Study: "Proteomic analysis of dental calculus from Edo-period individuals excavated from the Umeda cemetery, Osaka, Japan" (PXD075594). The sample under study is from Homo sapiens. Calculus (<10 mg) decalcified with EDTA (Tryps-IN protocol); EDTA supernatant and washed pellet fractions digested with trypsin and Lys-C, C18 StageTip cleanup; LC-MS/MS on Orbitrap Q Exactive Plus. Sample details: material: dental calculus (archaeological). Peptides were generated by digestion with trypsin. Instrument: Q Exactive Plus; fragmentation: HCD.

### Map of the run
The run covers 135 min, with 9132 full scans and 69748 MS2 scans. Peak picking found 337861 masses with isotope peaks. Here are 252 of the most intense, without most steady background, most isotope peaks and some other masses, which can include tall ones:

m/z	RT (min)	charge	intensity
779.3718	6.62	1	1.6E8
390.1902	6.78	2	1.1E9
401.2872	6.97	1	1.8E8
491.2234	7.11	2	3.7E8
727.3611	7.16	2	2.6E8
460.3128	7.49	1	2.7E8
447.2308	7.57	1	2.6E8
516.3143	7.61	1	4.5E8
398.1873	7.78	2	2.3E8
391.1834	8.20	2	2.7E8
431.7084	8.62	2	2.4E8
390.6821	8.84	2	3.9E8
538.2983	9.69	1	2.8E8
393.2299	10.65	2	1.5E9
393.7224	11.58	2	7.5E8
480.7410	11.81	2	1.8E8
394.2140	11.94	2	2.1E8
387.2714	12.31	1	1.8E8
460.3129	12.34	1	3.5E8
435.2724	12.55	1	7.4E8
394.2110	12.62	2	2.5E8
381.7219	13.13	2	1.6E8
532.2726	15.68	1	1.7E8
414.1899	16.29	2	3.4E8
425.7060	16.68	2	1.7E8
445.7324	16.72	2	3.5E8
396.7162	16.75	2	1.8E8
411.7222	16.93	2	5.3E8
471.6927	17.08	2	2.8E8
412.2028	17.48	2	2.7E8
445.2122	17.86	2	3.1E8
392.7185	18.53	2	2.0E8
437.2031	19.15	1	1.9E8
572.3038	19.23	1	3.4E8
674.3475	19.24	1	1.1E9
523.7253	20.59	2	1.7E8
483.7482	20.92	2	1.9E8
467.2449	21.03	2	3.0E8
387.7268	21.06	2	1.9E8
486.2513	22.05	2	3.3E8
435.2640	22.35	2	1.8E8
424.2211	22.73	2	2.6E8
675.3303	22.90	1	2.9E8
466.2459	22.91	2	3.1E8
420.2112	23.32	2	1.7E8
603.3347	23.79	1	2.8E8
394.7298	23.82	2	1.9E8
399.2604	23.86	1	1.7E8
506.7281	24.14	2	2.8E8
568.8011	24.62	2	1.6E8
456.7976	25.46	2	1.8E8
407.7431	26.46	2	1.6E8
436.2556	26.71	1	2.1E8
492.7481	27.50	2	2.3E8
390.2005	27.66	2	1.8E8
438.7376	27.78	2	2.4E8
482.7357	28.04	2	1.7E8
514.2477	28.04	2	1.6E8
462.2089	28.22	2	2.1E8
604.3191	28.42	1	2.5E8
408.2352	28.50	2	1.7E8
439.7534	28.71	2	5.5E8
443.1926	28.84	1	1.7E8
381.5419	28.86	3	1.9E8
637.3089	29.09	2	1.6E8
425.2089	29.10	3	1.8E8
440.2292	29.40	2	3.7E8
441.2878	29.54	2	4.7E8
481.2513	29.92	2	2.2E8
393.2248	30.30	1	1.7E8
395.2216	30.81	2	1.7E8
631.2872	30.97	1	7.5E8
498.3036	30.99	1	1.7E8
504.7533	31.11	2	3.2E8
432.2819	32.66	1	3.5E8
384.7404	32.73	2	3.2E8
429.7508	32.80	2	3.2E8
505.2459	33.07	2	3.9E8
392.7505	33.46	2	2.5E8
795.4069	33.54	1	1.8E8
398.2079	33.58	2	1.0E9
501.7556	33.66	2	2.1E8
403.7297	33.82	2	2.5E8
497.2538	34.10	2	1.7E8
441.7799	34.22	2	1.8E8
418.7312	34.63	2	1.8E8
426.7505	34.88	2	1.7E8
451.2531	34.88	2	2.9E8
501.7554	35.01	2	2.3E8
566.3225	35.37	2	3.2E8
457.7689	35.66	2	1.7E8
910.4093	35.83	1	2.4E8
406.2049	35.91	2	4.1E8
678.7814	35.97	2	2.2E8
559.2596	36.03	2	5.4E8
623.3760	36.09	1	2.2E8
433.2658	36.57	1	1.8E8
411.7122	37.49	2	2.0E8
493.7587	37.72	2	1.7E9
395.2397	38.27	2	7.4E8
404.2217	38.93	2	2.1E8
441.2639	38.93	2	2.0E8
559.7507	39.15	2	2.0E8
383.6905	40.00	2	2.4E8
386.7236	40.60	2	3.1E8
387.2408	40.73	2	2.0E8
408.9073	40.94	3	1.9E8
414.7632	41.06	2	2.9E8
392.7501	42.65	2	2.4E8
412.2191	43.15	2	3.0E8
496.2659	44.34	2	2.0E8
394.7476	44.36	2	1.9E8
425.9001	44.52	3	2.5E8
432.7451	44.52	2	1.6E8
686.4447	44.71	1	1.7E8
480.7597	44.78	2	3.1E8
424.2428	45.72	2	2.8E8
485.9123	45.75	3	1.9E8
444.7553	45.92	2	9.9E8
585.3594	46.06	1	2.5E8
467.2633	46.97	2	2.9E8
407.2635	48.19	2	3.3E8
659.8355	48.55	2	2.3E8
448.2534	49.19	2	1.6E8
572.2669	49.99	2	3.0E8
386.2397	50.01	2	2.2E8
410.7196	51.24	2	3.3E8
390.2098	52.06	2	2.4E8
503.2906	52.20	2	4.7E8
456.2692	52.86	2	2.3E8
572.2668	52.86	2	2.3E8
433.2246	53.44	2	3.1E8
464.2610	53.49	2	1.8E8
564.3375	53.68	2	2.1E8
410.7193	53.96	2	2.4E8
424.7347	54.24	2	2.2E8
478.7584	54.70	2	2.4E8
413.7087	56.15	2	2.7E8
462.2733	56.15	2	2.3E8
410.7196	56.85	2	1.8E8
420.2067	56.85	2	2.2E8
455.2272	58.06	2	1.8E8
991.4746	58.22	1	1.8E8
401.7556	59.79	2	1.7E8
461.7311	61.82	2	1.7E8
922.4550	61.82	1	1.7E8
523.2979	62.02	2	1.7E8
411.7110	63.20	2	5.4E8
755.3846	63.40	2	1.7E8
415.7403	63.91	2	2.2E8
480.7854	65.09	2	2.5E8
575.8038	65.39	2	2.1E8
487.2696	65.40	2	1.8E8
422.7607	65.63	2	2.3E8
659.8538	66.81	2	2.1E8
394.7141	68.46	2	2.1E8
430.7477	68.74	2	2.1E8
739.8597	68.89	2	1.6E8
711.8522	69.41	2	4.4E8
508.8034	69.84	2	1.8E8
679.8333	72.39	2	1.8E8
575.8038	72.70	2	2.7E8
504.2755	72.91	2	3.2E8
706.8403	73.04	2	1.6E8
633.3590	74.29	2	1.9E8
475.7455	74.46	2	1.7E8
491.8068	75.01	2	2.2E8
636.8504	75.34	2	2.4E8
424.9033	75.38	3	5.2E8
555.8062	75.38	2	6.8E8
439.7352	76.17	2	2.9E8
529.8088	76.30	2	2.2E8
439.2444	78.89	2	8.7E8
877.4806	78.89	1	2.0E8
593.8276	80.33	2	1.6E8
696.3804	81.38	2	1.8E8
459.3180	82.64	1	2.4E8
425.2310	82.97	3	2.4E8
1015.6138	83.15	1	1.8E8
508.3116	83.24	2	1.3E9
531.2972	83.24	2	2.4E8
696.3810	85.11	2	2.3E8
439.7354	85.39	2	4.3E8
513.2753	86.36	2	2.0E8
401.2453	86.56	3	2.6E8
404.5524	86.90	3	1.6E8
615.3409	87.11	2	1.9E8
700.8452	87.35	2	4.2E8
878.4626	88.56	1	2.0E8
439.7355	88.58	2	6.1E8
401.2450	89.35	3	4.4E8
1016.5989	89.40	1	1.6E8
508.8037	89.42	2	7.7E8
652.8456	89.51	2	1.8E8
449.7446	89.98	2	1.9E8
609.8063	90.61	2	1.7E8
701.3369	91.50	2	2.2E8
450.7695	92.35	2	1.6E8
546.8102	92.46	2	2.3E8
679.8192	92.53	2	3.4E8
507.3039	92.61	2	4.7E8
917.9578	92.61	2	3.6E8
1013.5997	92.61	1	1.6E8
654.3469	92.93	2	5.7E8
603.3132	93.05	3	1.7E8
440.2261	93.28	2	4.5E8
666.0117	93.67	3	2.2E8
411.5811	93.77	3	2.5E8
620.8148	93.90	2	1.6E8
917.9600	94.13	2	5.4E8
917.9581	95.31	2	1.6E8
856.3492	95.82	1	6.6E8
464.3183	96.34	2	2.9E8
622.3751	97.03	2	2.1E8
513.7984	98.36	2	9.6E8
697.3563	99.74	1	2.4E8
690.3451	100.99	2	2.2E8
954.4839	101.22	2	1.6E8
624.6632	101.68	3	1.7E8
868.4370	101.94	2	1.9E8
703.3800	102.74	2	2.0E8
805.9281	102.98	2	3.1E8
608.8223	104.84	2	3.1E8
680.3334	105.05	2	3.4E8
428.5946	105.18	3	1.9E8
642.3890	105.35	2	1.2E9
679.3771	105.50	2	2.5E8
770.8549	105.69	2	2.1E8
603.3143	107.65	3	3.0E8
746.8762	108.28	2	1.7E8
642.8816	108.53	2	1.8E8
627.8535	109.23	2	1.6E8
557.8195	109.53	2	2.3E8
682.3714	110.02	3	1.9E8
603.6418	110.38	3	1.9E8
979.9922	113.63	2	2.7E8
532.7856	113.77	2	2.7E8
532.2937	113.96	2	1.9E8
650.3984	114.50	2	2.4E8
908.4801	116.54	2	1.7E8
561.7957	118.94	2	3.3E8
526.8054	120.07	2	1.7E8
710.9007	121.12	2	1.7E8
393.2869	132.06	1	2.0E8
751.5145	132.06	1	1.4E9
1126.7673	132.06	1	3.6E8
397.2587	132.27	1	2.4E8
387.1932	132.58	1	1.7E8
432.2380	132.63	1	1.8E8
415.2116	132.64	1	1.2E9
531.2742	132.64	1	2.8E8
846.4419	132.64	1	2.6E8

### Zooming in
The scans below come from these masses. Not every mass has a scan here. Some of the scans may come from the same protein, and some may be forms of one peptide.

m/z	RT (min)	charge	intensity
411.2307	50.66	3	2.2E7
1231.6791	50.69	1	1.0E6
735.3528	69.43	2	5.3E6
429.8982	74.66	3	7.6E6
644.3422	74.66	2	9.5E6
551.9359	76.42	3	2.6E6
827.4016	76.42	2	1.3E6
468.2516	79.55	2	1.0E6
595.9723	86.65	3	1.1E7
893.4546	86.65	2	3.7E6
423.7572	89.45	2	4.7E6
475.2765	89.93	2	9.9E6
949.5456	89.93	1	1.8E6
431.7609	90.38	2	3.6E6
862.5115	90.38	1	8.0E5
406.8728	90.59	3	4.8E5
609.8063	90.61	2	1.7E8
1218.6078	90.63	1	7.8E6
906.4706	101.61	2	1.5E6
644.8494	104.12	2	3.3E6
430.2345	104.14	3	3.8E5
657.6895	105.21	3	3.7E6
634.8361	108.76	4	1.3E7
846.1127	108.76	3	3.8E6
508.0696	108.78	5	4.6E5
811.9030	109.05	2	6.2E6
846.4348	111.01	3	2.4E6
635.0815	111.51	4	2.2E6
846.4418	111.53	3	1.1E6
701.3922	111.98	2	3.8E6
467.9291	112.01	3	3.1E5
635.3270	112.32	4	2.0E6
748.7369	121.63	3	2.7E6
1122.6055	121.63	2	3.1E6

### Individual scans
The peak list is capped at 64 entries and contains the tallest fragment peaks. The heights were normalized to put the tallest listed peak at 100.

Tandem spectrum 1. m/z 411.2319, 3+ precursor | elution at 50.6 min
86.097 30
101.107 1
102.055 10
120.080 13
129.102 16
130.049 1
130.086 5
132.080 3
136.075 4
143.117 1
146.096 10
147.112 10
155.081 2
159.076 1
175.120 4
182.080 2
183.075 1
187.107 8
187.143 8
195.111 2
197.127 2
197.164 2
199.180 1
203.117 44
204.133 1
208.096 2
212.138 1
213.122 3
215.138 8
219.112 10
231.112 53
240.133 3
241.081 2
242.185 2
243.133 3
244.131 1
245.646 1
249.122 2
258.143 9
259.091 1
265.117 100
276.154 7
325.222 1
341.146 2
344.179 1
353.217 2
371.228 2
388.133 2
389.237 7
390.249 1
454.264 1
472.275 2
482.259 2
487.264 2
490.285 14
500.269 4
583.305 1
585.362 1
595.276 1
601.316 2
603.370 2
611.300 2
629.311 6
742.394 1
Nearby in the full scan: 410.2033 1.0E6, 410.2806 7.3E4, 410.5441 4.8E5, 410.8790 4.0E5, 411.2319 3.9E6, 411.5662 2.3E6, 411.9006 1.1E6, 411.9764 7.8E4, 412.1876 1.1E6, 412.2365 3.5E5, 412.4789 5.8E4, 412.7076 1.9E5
Suggested sequence: KIEEQ(+0.98)LTLEK (very high)
Assignments:
86.097  L/I immonium
101.107  a1
102.055  E immonium
129.102  y1-H2O
130.086  y1-NH3
147.112  y1
242.185  b2
245.646  y4++
258.143  y2-H2O
276.154  y2
344.179  Q(+0.98)LT internal
353.217  b3-H2O
371.228  b3
388.133  EEQ(+0.98) internal
389.237  y3
472.275  y4-H2O
482.259  b4-H2O
490.285  y4
500.269  b4
585.362  y5-H2O
601.316  a5
603.370  y5
611.300  b5-H2O
629.311  b5
742.394  b6

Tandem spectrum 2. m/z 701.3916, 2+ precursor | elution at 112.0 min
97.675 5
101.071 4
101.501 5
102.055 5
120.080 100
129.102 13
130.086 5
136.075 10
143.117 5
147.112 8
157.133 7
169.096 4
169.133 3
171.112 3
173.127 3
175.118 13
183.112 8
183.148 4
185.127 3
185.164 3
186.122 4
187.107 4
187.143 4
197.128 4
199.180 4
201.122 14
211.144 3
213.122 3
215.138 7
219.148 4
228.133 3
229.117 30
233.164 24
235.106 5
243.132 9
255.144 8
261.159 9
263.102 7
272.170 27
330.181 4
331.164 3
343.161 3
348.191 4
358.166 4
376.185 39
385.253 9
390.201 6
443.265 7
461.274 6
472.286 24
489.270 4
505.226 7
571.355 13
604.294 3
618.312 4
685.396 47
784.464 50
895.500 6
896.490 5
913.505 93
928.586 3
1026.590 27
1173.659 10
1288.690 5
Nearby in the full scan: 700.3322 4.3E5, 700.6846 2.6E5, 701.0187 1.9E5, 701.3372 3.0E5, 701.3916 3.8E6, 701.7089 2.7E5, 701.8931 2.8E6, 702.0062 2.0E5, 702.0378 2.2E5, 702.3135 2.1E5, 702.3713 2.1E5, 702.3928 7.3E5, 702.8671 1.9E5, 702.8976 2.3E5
Suggested sequence: LDFIEVNVSLPR (very high)
Assignments:
102.055  E immonium
120.080  F immonium
169.096  VS-H2O internal
175.118  y1
183.148  LP-CO internal
187.107  VS internal
201.122  a2
211.144  LP internal
215.138  IE-CO internal
229.117  b2
233.164  FI-CO internal
235.106  DF-CO internal
243.132  IE internal
255.144  y2-NH3
261.159  FI internal
263.102  DF internal
272.170  y2
343.161  EVN internal
348.191  a3
376.185  b3
385.253  y3
390.201  FIE internal
461.274  a4
472.286  y4
489.270  b4
505.226  DFIE internal
571.355  y5
618.312  b5
685.396  y6
784.464  y7
895.500  y8-H2O
913.505  y8
1026.590  y9
1173.659  y10
1288.690  y11

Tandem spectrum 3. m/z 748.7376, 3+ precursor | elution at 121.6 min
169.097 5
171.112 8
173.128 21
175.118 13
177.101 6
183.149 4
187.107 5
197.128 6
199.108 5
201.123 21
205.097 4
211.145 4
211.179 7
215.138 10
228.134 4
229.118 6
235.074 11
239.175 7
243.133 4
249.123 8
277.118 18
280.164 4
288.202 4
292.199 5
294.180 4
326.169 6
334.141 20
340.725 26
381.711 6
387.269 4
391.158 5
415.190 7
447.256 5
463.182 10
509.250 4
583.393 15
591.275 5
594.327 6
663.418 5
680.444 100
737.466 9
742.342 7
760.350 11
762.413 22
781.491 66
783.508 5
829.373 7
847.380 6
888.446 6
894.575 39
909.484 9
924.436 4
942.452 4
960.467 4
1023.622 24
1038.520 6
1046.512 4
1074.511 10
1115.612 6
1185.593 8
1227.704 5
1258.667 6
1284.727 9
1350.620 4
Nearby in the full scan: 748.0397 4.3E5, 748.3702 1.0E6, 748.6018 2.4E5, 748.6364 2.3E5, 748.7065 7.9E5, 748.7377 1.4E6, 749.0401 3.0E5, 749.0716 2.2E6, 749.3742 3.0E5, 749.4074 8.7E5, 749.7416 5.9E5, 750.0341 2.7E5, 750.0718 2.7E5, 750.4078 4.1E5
Suggested sequence: M(+15.99)SVQ(+0.98)PTVSLGGFEITPPVVLR (very high)
Assignments:
169.097  SV-H2O internal
171.112  LG internal
173.128  TV-CO internal
175.118  y1
177.101  GF-CO internal
187.107  SV internal
197.128  PV internal
199.108  PT internal
201.123  TV internal
205.097  GF internal
215.138  IT internal
228.134  LGG internal
229.118  VQ(+0.98) internal
235.074  b2
243.133  EI internal
249.123  FE-CO internal
277.118  FE internal
288.202  y2
292.199  y5++
294.180  PPV internal
326.169  VQ(+0.98)P internal
334.141  b3
340.725  y6++
387.269  y3
391.158  GGFE internal
463.182  b4
583.393  y5
663.418  y6-NH3
680.444  y6
742.342  b7-H2O
760.350  b7
781.491  y7
829.373  b8-H2O
847.380  b8
894.575  y8
942.452  b9-H2O
960.467  b9
1023.622  y9
1046.512  a11
1074.511  b11
1227.704  y11
1284.727  y12
1350.620  b13

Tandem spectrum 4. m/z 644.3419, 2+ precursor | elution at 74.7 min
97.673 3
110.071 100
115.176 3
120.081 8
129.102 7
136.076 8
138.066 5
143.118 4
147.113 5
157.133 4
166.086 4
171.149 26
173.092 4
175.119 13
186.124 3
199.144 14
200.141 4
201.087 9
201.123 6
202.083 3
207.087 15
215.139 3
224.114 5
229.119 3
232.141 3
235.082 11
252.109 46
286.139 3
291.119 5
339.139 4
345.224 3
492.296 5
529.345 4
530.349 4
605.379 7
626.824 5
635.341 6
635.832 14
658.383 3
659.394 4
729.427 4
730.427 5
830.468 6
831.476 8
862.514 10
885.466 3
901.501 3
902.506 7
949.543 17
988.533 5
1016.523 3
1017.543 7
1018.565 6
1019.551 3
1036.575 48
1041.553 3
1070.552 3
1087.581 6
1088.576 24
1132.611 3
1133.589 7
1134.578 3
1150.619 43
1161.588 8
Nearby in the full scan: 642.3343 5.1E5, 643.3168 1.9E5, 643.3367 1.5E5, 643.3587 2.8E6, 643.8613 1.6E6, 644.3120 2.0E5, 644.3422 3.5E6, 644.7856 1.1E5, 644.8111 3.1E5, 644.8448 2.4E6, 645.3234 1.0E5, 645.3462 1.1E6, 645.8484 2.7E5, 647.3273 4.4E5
Suggested sequence: HNSSGSILFLGR (very high)
Assignments:
110.071  H immonium
120.081  F immonium
175.119  y1
201.123  SI internal
202.083  NS internal
224.114  a2
232.141  y2
235.082  b2-NH3
252.109  b2
339.139  b3
345.224  y3
492.296  y4
605.379  y5
635.341  precursor-H2O++
635.832  precursor-NH3++
862.514  y8
949.543  y9
1018.565  y10-H2O
1019.551  y10-NH3
1036.575  y10
1132.611  y11-H2O
1133.589  y11-NH3
1150.619  y11

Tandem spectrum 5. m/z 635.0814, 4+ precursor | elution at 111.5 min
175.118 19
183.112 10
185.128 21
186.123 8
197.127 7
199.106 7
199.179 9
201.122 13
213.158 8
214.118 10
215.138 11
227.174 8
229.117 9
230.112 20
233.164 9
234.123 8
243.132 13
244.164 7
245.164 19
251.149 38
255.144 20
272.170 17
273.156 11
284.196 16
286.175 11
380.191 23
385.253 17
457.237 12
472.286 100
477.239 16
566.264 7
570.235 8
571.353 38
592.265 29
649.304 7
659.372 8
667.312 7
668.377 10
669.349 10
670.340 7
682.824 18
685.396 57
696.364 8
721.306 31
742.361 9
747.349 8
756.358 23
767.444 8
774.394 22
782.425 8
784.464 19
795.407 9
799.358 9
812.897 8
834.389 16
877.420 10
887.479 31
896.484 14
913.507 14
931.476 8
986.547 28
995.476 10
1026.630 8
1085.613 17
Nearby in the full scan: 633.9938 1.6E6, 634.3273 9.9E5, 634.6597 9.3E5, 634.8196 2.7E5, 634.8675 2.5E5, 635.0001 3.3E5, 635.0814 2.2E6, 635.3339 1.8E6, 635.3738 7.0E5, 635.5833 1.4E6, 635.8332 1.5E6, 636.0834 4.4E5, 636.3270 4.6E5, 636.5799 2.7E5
Against scan 2, the neutral mass is about 1135.53 Da heavier. Shared peaks include scan 2's y1, y2, y3, y4, y5, y6, y7 and y8.
Suggested sequence: LHEWTKPEN(+0.98)LDFIEVNVSLPR (high)
Assignments:
175.118  y1
183.112  SL-H2O internal
186.123  VN-CO internal
201.122  SL internal
214.118  VN internal
215.138  IE-CO internal
229.117  N(+0.98)L internal
243.132  IE internal
251.149  b2
255.144  y2-NH3
272.170  y2
380.191  b3
385.253  y3
472.286  y4
566.264  b4
570.235  PEN(+0.98)LD internal
571.353  y5
649.304  b5-H2O
667.312  b5
682.824  b11++
685.396  y6
747.349  b12-H2O++
756.358  b12++
767.444  y7-NH3
784.464  y7
795.407  b6
812.897  b13++
877.420  b14++
896.484  y8-NH3
913.507  y8

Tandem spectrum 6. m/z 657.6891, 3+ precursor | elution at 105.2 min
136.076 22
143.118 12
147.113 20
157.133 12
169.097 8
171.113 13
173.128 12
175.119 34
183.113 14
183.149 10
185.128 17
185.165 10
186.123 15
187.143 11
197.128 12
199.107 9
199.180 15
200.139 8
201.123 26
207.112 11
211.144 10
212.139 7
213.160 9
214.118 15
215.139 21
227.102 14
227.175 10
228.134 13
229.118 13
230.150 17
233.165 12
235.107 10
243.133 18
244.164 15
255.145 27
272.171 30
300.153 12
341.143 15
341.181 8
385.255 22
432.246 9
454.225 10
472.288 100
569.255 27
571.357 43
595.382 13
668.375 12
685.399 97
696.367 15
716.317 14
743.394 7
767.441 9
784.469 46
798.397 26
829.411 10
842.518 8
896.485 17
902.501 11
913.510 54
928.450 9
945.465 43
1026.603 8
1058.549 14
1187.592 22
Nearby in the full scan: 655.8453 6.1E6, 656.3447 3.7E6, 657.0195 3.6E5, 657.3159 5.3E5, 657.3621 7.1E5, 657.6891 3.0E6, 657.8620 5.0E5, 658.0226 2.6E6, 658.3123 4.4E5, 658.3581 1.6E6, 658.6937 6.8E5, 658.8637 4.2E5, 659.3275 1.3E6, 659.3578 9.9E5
Against scan 2, the neutral mass is about 569.28 Da heavier. Shared peaks include that scan's y2, y3, y4, y5, y6, y7, y8 and y9. Moved by the same mass: that scan's b2 to 798.397 (b7 here), b3 to 945.465 (b8 here), b4 to 1058.549 (b9 here), b5 to 1187.592 (b10 here).
Suggested sequence: TKPENLDFIEVNVSLPR (very high)
Assignments:
173.128  SL-CO internal
175.119  y1
183.113  SL-H2O internal
183.149  LP-CO internal
186.123  VN-CO internal
199.107  PE-CO internal
201.123  SL internal
211.144  LP internal
212.139  b2-H2O
214.118  VN internal
215.139  IE-CO internal
227.102  PE internal
228.134  y4-NH3++
229.118  LD internal
230.150  b2
243.133  IE internal
255.145  y2-NH3
272.171  y2
341.143  PEN internal
385.255  y3
472.288  y4
569.255  PENLD internal
571.357  y5
668.375  y6-NH3
685.399  y6
767.441  y7-NH3
784.469  y7
798.397  b7
896.485  y8-NH3
913.510  y8
945.465  b8
1026.603  y9
1058.549  b9
1187.592  b10

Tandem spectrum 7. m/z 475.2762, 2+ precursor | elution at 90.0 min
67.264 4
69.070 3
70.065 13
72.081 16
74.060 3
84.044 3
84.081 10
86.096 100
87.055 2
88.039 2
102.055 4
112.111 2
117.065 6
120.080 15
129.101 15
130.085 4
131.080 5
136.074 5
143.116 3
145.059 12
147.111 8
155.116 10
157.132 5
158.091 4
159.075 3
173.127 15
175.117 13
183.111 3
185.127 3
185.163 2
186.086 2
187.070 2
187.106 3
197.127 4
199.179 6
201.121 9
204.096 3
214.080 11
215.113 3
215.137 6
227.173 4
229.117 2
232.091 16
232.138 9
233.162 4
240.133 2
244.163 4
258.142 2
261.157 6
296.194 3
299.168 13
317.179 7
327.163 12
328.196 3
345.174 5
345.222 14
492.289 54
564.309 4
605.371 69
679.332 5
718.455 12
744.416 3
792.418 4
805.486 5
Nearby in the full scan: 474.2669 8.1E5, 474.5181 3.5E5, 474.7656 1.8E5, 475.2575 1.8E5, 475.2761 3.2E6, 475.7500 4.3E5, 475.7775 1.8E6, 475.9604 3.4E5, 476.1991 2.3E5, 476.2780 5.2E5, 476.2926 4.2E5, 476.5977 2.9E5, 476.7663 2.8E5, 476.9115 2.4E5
Against scan 4, the neutral mass is about 338.13 Da lighter. Shared peaks include scan 4's y1, y2, y3, y4 and y5.
Suggested sequence: SGSILFLGR (high)
Assignments:
86.096  L/I immonium
117.065  a2
120.080  F immonium
145.059  b2
158.091  y1-NH3
173.127  SI-CO internal
175.117  y1
183.111  SI-H2O internal
199.179  IL-CO internal
201.121  SI internal
204.096  a3
214.080  b3-H2O
215.113  y2-NH3
227.173  IL internal
232.091  b3
232.138  y2
233.162  LF-CO internal
240.133  GSI-H2O internal
258.142  GSI internal
261.157  LF internal
317.179  a4
327.163  b4-H2O
328.196  y3-NH3
345.174  b4
345.222  y3
492.289  y4
605.371  y5
718.455  y6
805.486  y7

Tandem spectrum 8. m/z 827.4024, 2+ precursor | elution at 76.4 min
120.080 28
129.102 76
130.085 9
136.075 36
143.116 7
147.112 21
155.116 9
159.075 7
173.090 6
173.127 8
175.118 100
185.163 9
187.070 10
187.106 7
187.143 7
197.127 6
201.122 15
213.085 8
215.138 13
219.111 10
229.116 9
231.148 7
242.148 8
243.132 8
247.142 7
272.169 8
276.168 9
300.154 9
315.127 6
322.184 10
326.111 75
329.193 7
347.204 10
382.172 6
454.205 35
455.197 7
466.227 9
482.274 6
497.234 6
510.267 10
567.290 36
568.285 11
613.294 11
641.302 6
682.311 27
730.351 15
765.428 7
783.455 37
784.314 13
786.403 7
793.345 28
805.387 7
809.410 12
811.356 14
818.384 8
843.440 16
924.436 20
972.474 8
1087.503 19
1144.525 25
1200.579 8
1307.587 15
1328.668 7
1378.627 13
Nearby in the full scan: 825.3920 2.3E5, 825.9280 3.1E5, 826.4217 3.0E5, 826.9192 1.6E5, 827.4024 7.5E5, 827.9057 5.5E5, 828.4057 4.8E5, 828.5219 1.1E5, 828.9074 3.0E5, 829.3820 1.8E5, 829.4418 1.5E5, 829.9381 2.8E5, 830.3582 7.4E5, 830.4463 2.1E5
Suggested sequence: KFAYGYIEDLKC(+47.98)R (high)
Assignments:
120.080  F immonium
136.075  Y immonium
175.118  y1
201.122  DL-CO internal
215.138  IE-CO internal
219.111  FA internal
229.116  DL internal
243.132  IE internal
276.168  b2
326.111  y2
329.193  b3-H2O
347.204  b3
382.172  FAY internal
454.205  y3
482.274  a4
497.234  YGYI internal
510.267  b4
567.290  b5
682.311  y5
730.351  b6
793.345  y6-H2O
811.356  y6
818.384  precursor-H2O++
843.440  b7
924.436  y7
972.474  b8
1087.503  b9
1144.525  y9
1200.579  b10
1307.587  y10
1328.668  b11
1378.627  y11

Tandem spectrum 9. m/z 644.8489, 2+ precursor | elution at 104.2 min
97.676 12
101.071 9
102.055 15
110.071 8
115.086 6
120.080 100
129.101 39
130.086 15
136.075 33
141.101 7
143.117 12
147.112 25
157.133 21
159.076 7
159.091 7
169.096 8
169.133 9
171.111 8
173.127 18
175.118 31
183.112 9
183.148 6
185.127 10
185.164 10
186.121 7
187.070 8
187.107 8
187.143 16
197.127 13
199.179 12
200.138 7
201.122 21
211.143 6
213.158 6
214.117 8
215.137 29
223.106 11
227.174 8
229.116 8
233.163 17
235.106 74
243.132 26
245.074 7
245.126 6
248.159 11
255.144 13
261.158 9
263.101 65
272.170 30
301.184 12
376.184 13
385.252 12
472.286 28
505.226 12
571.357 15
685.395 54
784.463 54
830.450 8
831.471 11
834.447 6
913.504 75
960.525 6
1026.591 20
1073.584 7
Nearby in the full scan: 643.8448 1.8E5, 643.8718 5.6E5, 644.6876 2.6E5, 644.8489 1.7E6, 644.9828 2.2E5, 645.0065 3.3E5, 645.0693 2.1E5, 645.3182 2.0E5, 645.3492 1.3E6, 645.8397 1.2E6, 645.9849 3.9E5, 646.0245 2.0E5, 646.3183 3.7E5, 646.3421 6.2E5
Relative to scan 2, this peptide measures about 113.09 Da lighter. Shared peaks include that scan's y2, y3, y4, y5, y6, y7, y8 and y9. Shifted by that mass: that scan's b3 to 263.101 (b2 here), b4 to 376.184 (b3 here), b5 to 505.226 (b4 here).
Suggested sequence: DFIEVNVSLPR (very high)
Assignments:
102.055  E immonium
120.080  F immonium
169.096  VS-H2O internal
173.127  SL-CO internal
175.118  y1
183.112  SL-H2O internal
183.148  LP-CO internal
186.121  VN-CO internal
187.107  VS internal
201.122  SL internal
211.143  LP internal
214.117  VN internal
215.137  IE-CO internal
229.116  EV internal
233.163  FI-CO internal
235.106  a2
243.132  IE internal
255.144  y2-NH3
261.158  FI internal
263.101  b2
272.170  y2
376.184  b3
385.252  y3
472.286  y4
505.226  b4
571.357  y5
685.395  y6
784.463  y7
913.504  y8
1026.591  y9

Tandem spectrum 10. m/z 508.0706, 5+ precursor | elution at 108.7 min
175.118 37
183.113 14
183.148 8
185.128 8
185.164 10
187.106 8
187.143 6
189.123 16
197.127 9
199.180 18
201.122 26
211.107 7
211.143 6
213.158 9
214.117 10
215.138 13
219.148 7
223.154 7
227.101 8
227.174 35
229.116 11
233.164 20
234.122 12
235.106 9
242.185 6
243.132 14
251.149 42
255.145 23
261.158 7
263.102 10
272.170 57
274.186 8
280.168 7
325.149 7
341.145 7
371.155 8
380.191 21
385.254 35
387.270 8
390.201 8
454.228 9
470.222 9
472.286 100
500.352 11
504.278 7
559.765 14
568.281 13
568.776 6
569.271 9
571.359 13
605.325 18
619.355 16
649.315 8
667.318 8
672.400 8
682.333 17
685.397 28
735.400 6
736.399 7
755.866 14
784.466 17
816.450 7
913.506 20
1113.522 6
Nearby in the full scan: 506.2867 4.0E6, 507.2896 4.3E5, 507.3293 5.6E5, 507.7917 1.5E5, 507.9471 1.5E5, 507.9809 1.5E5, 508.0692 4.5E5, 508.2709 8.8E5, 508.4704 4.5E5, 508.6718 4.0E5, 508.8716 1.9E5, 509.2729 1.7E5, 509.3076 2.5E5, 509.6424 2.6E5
Relative to scan 5, the neutral mass is about 0.98 Da lighter. Recurring here: scan 5's y1, y2, y3, y4, y5, y6, y7 and y8. Shifted by that mass, divided by the ion's charge: scan 5's b11++ to 682.333, b12++ to 755.866.
Suggested sequence: LHEWTKPENLDFIEVNVSLPR (very high)
Assignments:
175.118  y1
183.113  SL-H2O internal
183.148  LP-CO internal
187.106  VS internal
201.122  SL internal
211.143  LP internal
214.117  VN internal
215.138  IE-CO internal
223.154  a2
227.101  PE internal
229.116  LD internal
233.164  FI-CO internal
235.106  DF-CO internal
243.132  IE internal
251.149  b2
255.145  y2-NH3
261.158  FI internal
263.102  DF internal
272.170  y2
341.145  PEN internal
380.191  b3
385.254  y3
390.201  FIE internal
454.228  PENL internal
472.286  y4
559.765  b9-NH3++
568.281  b9++
571.359  y5
667.318  b5
682.333  b11++
685.397  y6
755.866  b12++
784.466  y7
913.506  y8

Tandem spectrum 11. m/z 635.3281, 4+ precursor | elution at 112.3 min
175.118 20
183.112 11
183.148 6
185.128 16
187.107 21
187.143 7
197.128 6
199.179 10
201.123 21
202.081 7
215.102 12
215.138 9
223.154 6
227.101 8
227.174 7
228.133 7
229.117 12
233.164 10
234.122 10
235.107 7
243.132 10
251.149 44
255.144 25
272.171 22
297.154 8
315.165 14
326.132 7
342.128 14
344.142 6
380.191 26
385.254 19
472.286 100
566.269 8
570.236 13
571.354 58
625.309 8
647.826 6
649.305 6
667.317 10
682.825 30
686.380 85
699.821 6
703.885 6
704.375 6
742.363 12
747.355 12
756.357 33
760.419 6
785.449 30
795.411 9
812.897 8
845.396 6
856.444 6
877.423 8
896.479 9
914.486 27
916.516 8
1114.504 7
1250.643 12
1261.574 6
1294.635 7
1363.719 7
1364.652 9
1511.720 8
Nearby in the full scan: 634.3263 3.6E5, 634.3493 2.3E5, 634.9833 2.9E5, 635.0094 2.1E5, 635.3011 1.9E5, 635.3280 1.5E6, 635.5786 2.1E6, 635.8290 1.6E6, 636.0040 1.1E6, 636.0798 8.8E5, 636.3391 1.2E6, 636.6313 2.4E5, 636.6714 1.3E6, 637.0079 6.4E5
Compared with scan 5, the neutral mass is about 0.99 Da heavier. Shared peaks include that scan's b12++, b13++, b14++, y1, y2, y3, y4 and y5. Shifted by that mass: scan 5's y6 to 686.380, y7 to 785.449, y8 to 914.486.
Suggested sequence: LHEWTKPEN(+0.98)LDFIEVN(+0.98)VSLPR (high)
Assignments:
175.118  y1
183.112  SL-H2O internal
187.107  VS internal
201.123  SL internal
215.102  VN(+0.98) internal
215.138  IE-CO internal
223.154  a2
227.101  PE internal
228.133  y4-NH3++
229.117  N(+0.98)L internal
243.132  IE internal
251.149  b2
255.144  y2-NH3
272.171  y2
342.128  PEN(+0.98) internal
344.142  N(+0.98)LD internal
380.191  b3
385.254  y3
472.286  y4
566.269  b4
570.236  PEN(+0.98)LD internal
571.354  y5
625.309  b10++
649.305  b5-H2O
667.317  b5
682.825  b11++
686.380  y6
747.355  b12-H2O++
756.357  b12++
785.449  y7
795.411  b6
812.897  b13++
877.423  b14++
896.479  y8-H2O
914.486  y8
1364.652  b11
1511.720  b12

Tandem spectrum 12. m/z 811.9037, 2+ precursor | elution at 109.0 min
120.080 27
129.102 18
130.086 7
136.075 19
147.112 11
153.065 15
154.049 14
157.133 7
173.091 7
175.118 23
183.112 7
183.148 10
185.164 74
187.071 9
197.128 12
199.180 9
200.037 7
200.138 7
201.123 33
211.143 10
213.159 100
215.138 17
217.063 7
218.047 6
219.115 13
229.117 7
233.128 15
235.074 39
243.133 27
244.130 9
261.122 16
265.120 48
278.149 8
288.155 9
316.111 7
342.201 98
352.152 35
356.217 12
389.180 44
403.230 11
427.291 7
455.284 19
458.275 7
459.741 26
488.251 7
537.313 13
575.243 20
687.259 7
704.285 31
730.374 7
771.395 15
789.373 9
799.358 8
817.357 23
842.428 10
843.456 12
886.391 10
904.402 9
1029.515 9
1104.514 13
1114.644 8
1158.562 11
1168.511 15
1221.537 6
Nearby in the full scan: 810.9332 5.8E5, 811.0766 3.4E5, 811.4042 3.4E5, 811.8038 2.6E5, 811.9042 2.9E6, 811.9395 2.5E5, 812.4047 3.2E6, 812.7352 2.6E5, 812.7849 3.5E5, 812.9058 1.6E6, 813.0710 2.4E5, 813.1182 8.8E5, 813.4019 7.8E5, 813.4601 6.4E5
Suggested sequence: VLELPYQGEELSM(+15.99)V (very high)
Assignments:
136.075  Y immonium
185.164  a2
201.123  y2-CH4SO
213.159  b2
265.120  y2
288.155  y3-CH4SO
316.111  GEE internal
342.201  b3
352.152  y3
356.217  LEL internal
389.180  PYQ internal
427.291  a4
455.284  b4
575.243  PYQGE internal
704.285  PYQGEE internal
843.456  b7
1029.515  b9
1104.514  y10-CH4SO
1158.562  b10
1168.511  y10

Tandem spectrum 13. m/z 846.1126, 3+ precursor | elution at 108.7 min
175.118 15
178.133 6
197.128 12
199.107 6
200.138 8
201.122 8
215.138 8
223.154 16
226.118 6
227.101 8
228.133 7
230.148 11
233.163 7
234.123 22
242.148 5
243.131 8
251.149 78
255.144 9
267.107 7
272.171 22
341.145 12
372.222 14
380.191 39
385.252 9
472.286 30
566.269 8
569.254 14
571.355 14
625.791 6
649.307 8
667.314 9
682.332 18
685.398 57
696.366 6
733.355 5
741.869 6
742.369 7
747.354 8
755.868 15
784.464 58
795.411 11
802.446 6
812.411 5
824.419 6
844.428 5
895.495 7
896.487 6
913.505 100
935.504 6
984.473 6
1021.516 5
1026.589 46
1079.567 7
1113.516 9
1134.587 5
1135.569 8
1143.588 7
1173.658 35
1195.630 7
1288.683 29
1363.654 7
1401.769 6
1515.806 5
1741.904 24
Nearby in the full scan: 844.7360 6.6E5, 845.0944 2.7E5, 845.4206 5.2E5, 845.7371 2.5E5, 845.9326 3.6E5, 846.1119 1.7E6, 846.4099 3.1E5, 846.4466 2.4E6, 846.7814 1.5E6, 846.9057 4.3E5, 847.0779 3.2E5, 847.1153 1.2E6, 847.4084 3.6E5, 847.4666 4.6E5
The same neutral mass as scan 10, at another charge and at about the same time. Shared peaks include scan 10's y1, y2, y3, y4, y5, y6, y7 and y8.
Suggested sequence: LHEWTKPENLDFIEVNVSLPR (very high)
Assignments:
175.118  y1
199.107  PE-CO internal
201.122  SL internal
215.138  IE-CO internal
223.154  a2
227.101  PE internal
228.133  y4-NH3++
230.148  TK internal
243.131  IE internal
251.149  b2
255.144  y2-NH3
267.107  HE internal
272.171  y2
341.145  PEN internal
380.191  b3
385.252  y3
472.286  y4
566.269  b4
569.254  PENLD internal
571.355  y5
649.307  b5-H2O
667.314  b5
682.332  b11++
685.398  y6
747.354  b12-NH3++
755.868  b12++
784.464  y7
795.411  b6
812.411  b13++
895.495  y8-H2O
896.487  y8-NH3
913.505  y8
935.504  y16++
1026.589  y9
1134.587  y19-H2O++
1143.588  y19++
1173.658  y10
1288.683  y11
1363.654  b11
1401.769  y12
1515.806  y13
1741.904  y15

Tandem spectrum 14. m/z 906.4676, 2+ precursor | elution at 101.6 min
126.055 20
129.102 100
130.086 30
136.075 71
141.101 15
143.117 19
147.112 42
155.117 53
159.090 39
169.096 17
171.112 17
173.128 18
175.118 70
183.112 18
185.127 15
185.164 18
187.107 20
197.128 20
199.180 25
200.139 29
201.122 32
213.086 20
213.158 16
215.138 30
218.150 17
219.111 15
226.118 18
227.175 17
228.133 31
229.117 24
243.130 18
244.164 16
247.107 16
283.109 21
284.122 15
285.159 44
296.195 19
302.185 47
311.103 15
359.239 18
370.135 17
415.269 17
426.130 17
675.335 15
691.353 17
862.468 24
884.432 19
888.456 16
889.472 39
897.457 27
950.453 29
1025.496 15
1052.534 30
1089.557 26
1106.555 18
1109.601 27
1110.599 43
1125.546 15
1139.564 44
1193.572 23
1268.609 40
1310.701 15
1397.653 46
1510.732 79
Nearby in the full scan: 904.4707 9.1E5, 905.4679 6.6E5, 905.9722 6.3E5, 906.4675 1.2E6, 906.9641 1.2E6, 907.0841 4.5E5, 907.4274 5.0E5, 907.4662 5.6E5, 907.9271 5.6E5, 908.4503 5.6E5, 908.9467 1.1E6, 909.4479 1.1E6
Suggested sequence: (+26.02)-FKLEESYTLNSDLAR (moderate)
Assignments:
136.075  Y immonium
175.118  y1
285.159  b2-NH3
302.185  b2
359.239  y3
415.269  b3
675.335  y6
889.472  y8
897.457  precursor-H2O++
1052.534  y9
1139.564  y10
1268.609  y11
1397.653  y12
1510.732  y13

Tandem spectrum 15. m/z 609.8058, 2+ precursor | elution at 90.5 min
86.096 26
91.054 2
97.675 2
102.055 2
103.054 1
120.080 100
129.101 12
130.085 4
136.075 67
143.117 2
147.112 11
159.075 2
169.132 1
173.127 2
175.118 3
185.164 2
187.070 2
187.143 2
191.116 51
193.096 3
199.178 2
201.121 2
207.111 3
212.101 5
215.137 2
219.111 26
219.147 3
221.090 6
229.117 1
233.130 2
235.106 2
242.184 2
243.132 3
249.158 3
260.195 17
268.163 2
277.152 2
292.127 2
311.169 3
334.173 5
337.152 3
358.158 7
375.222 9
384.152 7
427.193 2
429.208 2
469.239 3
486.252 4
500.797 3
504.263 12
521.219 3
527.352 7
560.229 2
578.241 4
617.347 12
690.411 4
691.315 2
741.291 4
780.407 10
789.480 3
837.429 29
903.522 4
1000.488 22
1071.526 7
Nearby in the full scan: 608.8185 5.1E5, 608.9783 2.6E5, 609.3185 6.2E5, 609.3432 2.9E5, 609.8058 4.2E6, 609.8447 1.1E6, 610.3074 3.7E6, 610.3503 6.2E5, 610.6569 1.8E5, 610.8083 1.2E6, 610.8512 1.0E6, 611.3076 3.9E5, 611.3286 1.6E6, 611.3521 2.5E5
Suggested sequence: FAYGYIEDLK (very high)
Assignments:
86.096  L/I immonium
102.055  E immonium
120.080  F immonium
129.101  y1-H2O
130.085  y1-NH3
136.075  Y immonium
147.112  y1
191.116  a2
193.096  YG-CO internal
201.121  DL-CO internal
207.111  AY-CO internal
215.137  IE-CO internal
219.111  b2
221.090  YG internal
229.117  DL internal
235.106  AY internal
242.184  y2-H2O
243.132  IE internal
249.158  YI-CO internal
260.195  y2
277.152  YI internal
292.127  AYG internal
334.173  GYI internal
358.158  IED internal
375.222  y3
384.152  YGY internal
486.252  y4-H2O
504.263  y4
521.219  YIED internal
617.347  y5
780.407  y6
837.429  y7
1000.488  y8
1071.526  y9

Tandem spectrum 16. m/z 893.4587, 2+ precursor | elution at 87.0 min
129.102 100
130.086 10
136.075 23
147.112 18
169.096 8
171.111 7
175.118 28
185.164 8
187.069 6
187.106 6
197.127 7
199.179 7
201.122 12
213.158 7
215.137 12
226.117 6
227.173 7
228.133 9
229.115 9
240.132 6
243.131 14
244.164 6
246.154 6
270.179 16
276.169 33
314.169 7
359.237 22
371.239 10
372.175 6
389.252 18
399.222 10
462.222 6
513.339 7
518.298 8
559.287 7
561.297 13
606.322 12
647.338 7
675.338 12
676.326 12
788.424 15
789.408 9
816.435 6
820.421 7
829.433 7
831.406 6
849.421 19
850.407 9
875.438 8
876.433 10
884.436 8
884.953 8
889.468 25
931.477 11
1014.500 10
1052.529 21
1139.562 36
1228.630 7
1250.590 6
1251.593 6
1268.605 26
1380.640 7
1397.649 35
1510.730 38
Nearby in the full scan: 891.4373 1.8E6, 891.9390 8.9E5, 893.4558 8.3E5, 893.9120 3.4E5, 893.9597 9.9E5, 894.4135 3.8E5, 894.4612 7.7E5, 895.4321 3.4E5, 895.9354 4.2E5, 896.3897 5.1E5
Suggested sequence: FKLEESYTLNSDLAR (very high)
Assignments:
136.075  Y immonium
175.118  y1
197.127  TL-H2O internal
201.122  DL-CO internal
215.137  TL internal
228.133  LN internal
229.115  DL internal
243.131  LE internal
246.154  y2
276.169  b2
359.237  y3
371.239  b3-H2O
372.175  LEE internal
389.252  b3
518.298  b4
561.297  y5
647.338  b5
675.338  y6
788.424  y7
884.436  precursor-H2O++
889.468  y8
1052.529  y9
1139.562  y10
1250.590  y11-H2O
1251.593  y11-H2O iso1
1268.605  y11
1397.649  y12
1510.730  y13

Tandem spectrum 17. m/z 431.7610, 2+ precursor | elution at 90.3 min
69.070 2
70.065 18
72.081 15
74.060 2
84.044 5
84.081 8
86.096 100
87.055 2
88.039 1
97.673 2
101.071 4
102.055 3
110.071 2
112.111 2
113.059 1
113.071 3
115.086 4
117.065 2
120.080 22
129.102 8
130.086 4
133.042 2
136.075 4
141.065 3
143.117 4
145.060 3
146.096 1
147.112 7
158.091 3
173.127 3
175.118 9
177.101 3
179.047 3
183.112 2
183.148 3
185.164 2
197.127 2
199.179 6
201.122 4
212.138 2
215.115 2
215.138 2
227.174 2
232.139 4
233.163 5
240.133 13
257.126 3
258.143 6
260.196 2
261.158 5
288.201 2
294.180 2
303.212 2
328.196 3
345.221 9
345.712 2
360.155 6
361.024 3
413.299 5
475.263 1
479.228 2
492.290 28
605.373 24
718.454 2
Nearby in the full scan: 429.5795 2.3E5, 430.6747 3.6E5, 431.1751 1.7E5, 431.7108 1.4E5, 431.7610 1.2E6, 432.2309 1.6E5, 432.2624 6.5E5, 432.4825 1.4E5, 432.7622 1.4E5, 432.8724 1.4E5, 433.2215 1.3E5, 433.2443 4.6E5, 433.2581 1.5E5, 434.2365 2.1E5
Relative to scan 7, this peptide measures about 87.03 Da lighter. Recurring here: that scan's y1, y2, y3, y4, y5 and y6. Moved by the same mass: scan 7's b3 to 145.060 (b2 here), b4 to 258.143 (b3 here).
Suggested sequence: GSILFLGR (high)
Assignments:
86.096  L/I immonium
117.065  a2
120.080  F immonium
145.060  b2
158.091  y1-NH3
173.127  SI-CO internal
175.118  y1
183.112  SI-H2O internal
199.179  IL-CO internal
201.122  SI internal
215.115  y2-NH3
227.174  IL internal
232.139  y2
233.163  LF-CO internal
240.133  b3-H2O
258.143  b3
261.158  LF internal
328.196  y3-NH3
345.221  y3
475.263  y4-NH3
492.290  y4
605.373  y5
718.454  y6

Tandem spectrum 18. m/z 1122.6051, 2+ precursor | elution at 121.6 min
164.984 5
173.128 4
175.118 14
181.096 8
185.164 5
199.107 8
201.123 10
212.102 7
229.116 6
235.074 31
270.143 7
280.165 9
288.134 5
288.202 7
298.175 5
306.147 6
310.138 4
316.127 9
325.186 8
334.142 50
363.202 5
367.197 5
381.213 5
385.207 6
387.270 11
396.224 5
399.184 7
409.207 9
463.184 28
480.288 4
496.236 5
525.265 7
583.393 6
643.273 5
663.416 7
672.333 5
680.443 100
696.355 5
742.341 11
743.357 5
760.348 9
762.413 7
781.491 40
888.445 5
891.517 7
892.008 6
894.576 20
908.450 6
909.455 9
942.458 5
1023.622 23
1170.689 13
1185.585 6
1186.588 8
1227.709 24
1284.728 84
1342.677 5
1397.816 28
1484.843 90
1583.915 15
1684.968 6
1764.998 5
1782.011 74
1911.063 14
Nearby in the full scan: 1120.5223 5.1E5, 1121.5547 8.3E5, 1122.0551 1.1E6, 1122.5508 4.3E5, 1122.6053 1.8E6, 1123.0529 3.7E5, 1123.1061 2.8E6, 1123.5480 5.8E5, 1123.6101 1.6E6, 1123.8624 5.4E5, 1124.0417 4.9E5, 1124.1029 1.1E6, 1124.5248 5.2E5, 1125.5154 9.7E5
Same neutral mass as scan 3, in a different charge state and at about the same time. The peaks in common include that scan's y3, y5, y6, y7, y8, y9, y11 and y12.
Suggested sequence: M(+15.99)SVQ(+0.98)PTVSLGGFEITPPVVLR (very high)
Assignments:
173.128  TV-CO internal
175.118  y1
181.096  PT-H2O internal
199.107  PT internal
201.123  TV internal
229.116  VQ(+0.98) internal
235.074  b2
270.143  b3-CH4SO
280.165  PTV-H2O internal
288.202  y2
298.175  PTV internal
306.147  a3
316.127  b3-H2O
334.142  b3
385.207  PTVS internal
387.270  y3
399.184  b4-CH4SO
463.184  b4
496.236  b5-CH4SO
583.393  y5
643.273  b6-H2O
663.416  y6-NH3
680.443  y6
696.355  b7-CH4SO
742.341  b7-H2O
760.348  b7
781.491  y7
891.517  y17++
894.576  y8
942.458  b9-H2O
1023.622  y9
1170.689  y10
1227.709  y11
1284.728  y12
1397.816  y13
1484.843  y14
1583.915  y15
1684.968  y16
1764.998  y17-NH3
1782.011  y17
1911.063  y18

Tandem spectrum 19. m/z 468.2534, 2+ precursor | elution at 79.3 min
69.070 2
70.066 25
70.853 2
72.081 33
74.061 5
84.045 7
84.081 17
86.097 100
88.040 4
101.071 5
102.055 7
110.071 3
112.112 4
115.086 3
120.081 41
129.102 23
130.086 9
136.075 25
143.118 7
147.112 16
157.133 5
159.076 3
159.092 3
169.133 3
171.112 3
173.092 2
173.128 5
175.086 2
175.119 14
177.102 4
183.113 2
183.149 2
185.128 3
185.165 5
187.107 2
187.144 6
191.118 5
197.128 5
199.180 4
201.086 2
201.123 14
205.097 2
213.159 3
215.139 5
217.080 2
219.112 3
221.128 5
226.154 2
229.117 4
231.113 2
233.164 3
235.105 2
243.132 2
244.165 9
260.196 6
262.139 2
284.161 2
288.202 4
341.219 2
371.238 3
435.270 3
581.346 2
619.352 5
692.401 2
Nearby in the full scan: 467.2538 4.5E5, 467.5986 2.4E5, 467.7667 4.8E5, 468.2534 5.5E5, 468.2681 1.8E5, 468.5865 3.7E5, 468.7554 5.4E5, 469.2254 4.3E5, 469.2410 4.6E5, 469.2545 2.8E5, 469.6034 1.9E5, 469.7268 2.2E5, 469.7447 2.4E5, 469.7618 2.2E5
Suggested sequence: unidentified

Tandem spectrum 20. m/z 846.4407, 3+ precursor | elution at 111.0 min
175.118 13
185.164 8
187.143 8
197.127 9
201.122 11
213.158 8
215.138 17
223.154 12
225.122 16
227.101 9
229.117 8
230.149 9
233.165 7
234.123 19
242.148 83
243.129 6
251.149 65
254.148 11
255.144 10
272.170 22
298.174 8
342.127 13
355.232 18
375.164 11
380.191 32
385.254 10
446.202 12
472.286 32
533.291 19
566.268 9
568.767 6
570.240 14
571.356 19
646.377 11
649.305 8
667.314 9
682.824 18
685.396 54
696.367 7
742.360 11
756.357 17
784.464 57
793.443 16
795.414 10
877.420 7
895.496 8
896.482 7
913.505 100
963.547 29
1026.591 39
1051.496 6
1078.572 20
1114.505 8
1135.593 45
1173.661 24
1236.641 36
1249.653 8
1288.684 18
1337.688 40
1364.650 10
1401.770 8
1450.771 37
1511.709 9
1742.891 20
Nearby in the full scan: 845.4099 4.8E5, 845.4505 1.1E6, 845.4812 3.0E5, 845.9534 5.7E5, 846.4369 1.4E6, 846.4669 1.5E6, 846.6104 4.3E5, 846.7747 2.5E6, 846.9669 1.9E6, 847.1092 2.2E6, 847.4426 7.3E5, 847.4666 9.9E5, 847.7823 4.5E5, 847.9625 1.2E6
The same neutral mass as scan 5, in a different charge state. Recurring here: that scan's y1, y2, y3, y4, y5, y6, y7 and y8.
Suggested sequence: LHEWTKPEN(+0.98)LDFIEVNVSLPR (high)
Assignments:
175.118  y1
201.122  SL internal
223.154  a2
227.101  PE internal
229.117  N(+0.98)L internal
230.149  TK internal
251.149  b2
255.144  y2-NH3
272.170  y2
298.174  SLP internal
342.127  PEN(+0.98) internal
380.191  b3
385.254  y3
472.286  y4
566.268  b4
568.767  b9++
570.240  PEN(+0.98)LD internal
571.356  y5
649.305  b5-H2O
667.314  b5
682.824  b11++
685.396  y6
756.357  b12++
784.464  y7
795.414  b6
877.420  b14++
895.496  y8-H2O
896.482  y8-NH3
913.505  y8
1026.591  y9
1173.661  y10
1288.684  y11
1364.650  b11
1401.770  y12
1511.709  b12
1742.891  y15

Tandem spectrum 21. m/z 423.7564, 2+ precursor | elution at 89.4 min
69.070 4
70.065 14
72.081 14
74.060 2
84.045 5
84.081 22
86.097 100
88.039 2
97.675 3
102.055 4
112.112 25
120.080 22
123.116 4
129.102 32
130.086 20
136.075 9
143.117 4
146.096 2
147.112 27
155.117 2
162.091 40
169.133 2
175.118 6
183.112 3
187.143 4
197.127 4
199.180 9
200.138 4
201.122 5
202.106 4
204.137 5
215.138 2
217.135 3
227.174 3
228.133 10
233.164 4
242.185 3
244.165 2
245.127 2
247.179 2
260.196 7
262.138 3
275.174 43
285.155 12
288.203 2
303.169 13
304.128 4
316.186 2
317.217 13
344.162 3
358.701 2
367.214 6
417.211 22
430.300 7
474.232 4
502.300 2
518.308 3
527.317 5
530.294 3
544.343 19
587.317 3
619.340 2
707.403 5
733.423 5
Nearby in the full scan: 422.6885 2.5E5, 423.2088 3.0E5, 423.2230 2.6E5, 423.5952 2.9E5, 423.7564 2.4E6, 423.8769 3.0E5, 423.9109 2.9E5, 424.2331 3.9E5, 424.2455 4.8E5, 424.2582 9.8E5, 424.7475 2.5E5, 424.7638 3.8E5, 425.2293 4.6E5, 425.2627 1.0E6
Suggested sequence: (+26.02)-LYNLGLK (high)
Assignments:
84.081  K-NH3 immonium
86.097  L/I immonium
112.112  a1
129.102  y1-H2O
130.086  y1-NH3
136.075  Y immonium
147.112  y1
200.138  NL-CO internal
228.133  NL internal
242.185  y2-H2O
260.196  y2
275.174  a2
285.155  b2-H2O
303.169  b2
317.217  y3
417.211  b3
430.300  y4
502.300  a4
527.317  y5-NH3
530.294  b4
544.343  y5
587.317  b5
707.403  y6

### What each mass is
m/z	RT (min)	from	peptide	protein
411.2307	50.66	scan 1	KIEEQ(+0.98)LTLEK	SERPINB1
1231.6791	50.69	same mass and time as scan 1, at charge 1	KIEEQ(+0.98)LTLEK	SERPINB1
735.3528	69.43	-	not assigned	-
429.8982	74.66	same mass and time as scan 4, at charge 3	HNSSGSILFLGR	SERPINB1
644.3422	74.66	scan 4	HNSSGSILFLGR	SERPINB1
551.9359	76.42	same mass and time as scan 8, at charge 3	KFAYGYIEDLKC(+47.98)R	SERPINB1
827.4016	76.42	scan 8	KFAYGYIEDLKC(+47.98)R	SERPINB1
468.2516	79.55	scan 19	not assigned	-
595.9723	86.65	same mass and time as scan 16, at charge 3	FKLEESYTLNSDLAR	SERPINB1
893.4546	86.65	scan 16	FKLEESYTLNSDLAR	SERPINB1
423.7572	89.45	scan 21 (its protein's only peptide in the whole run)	(+26.02)-LYNLGLK	TGS1 (rests on one peptide)
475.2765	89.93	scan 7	SGSILFLGR	SERPINB1 (or a close relative)
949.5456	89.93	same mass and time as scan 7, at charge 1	SGSILFLGR	SERPINB1 (or a close relative)
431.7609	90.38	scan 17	GSILFLGR	SERPINB1 (or a close relative)
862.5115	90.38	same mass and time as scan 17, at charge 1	GSILFLGR	SERPINB1 (or a close relative)
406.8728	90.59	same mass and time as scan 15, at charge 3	FAYGYIEDLK	SERPINB1
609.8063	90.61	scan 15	FAYGYIEDLK	SERPINB1
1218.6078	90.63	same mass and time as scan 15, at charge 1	FAYGYIEDLK	SERPINB1
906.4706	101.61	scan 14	(+26.02)-FKLEESYTLNSDLAR (uncertain)	SERPINB1, if the peptide is right
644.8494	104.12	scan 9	DFIEVNVSLPR	SERPINB1
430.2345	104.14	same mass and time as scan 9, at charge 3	DFIEVNVSLPR	SERPINB1
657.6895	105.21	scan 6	TKPENLDFIEVNVSLPR	SERPINB1
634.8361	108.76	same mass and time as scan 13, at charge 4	LHEWTKPENLDFIEVNVSLPR	SERPINB1
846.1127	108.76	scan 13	LHEWTKPENLDFIEVNVSLPR	SERPINB1
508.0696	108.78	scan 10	LHEWTKPENLDFIEVNVSLPR	SERPINB1
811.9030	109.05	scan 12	VLELPYQGEELSM(+15.99)V	SERPINB1
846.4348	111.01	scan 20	LHEWTKPEN(+0.98)LDFIEVNVSLPR	SERPINB1
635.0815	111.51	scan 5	LHEWTKPEN(+0.98)LDFIEVNVSLPR	SERPINB1
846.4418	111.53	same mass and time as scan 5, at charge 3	LHEWTKPEN(+0.98)LDFIEVNVSLPR	SERPINB1
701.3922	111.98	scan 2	LDFIEVNVSLPR	SERPINB1
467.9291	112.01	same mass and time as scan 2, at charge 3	LDFIEVNVSLPR	SERPINB1
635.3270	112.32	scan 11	LHEWTKPEN(+0.98)LDFIEVN(+0.98)VSLPR	SERPINB1
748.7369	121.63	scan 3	M(+15.99)SVQ(+0.98)PTVSLGGFEITPPVVLR	NPM1
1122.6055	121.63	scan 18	M(+15.99)SVQ(+0.98)PTVSLGGFEITPPVVLR	NPM1

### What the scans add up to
- Scans 1, 2, 4, 5, 6, 7, 8, 9, 10, 11, 12, 13, 15, 16, 17 and 20: 12 peptides of Leukocyte elastase inhibitor (SERPINB1, P30740). These scans cover residues 203-229, 245-290 and 364-375 of its 379 residues. 2 of the peptides could also come from a close relative. Scan 14 may belong here too.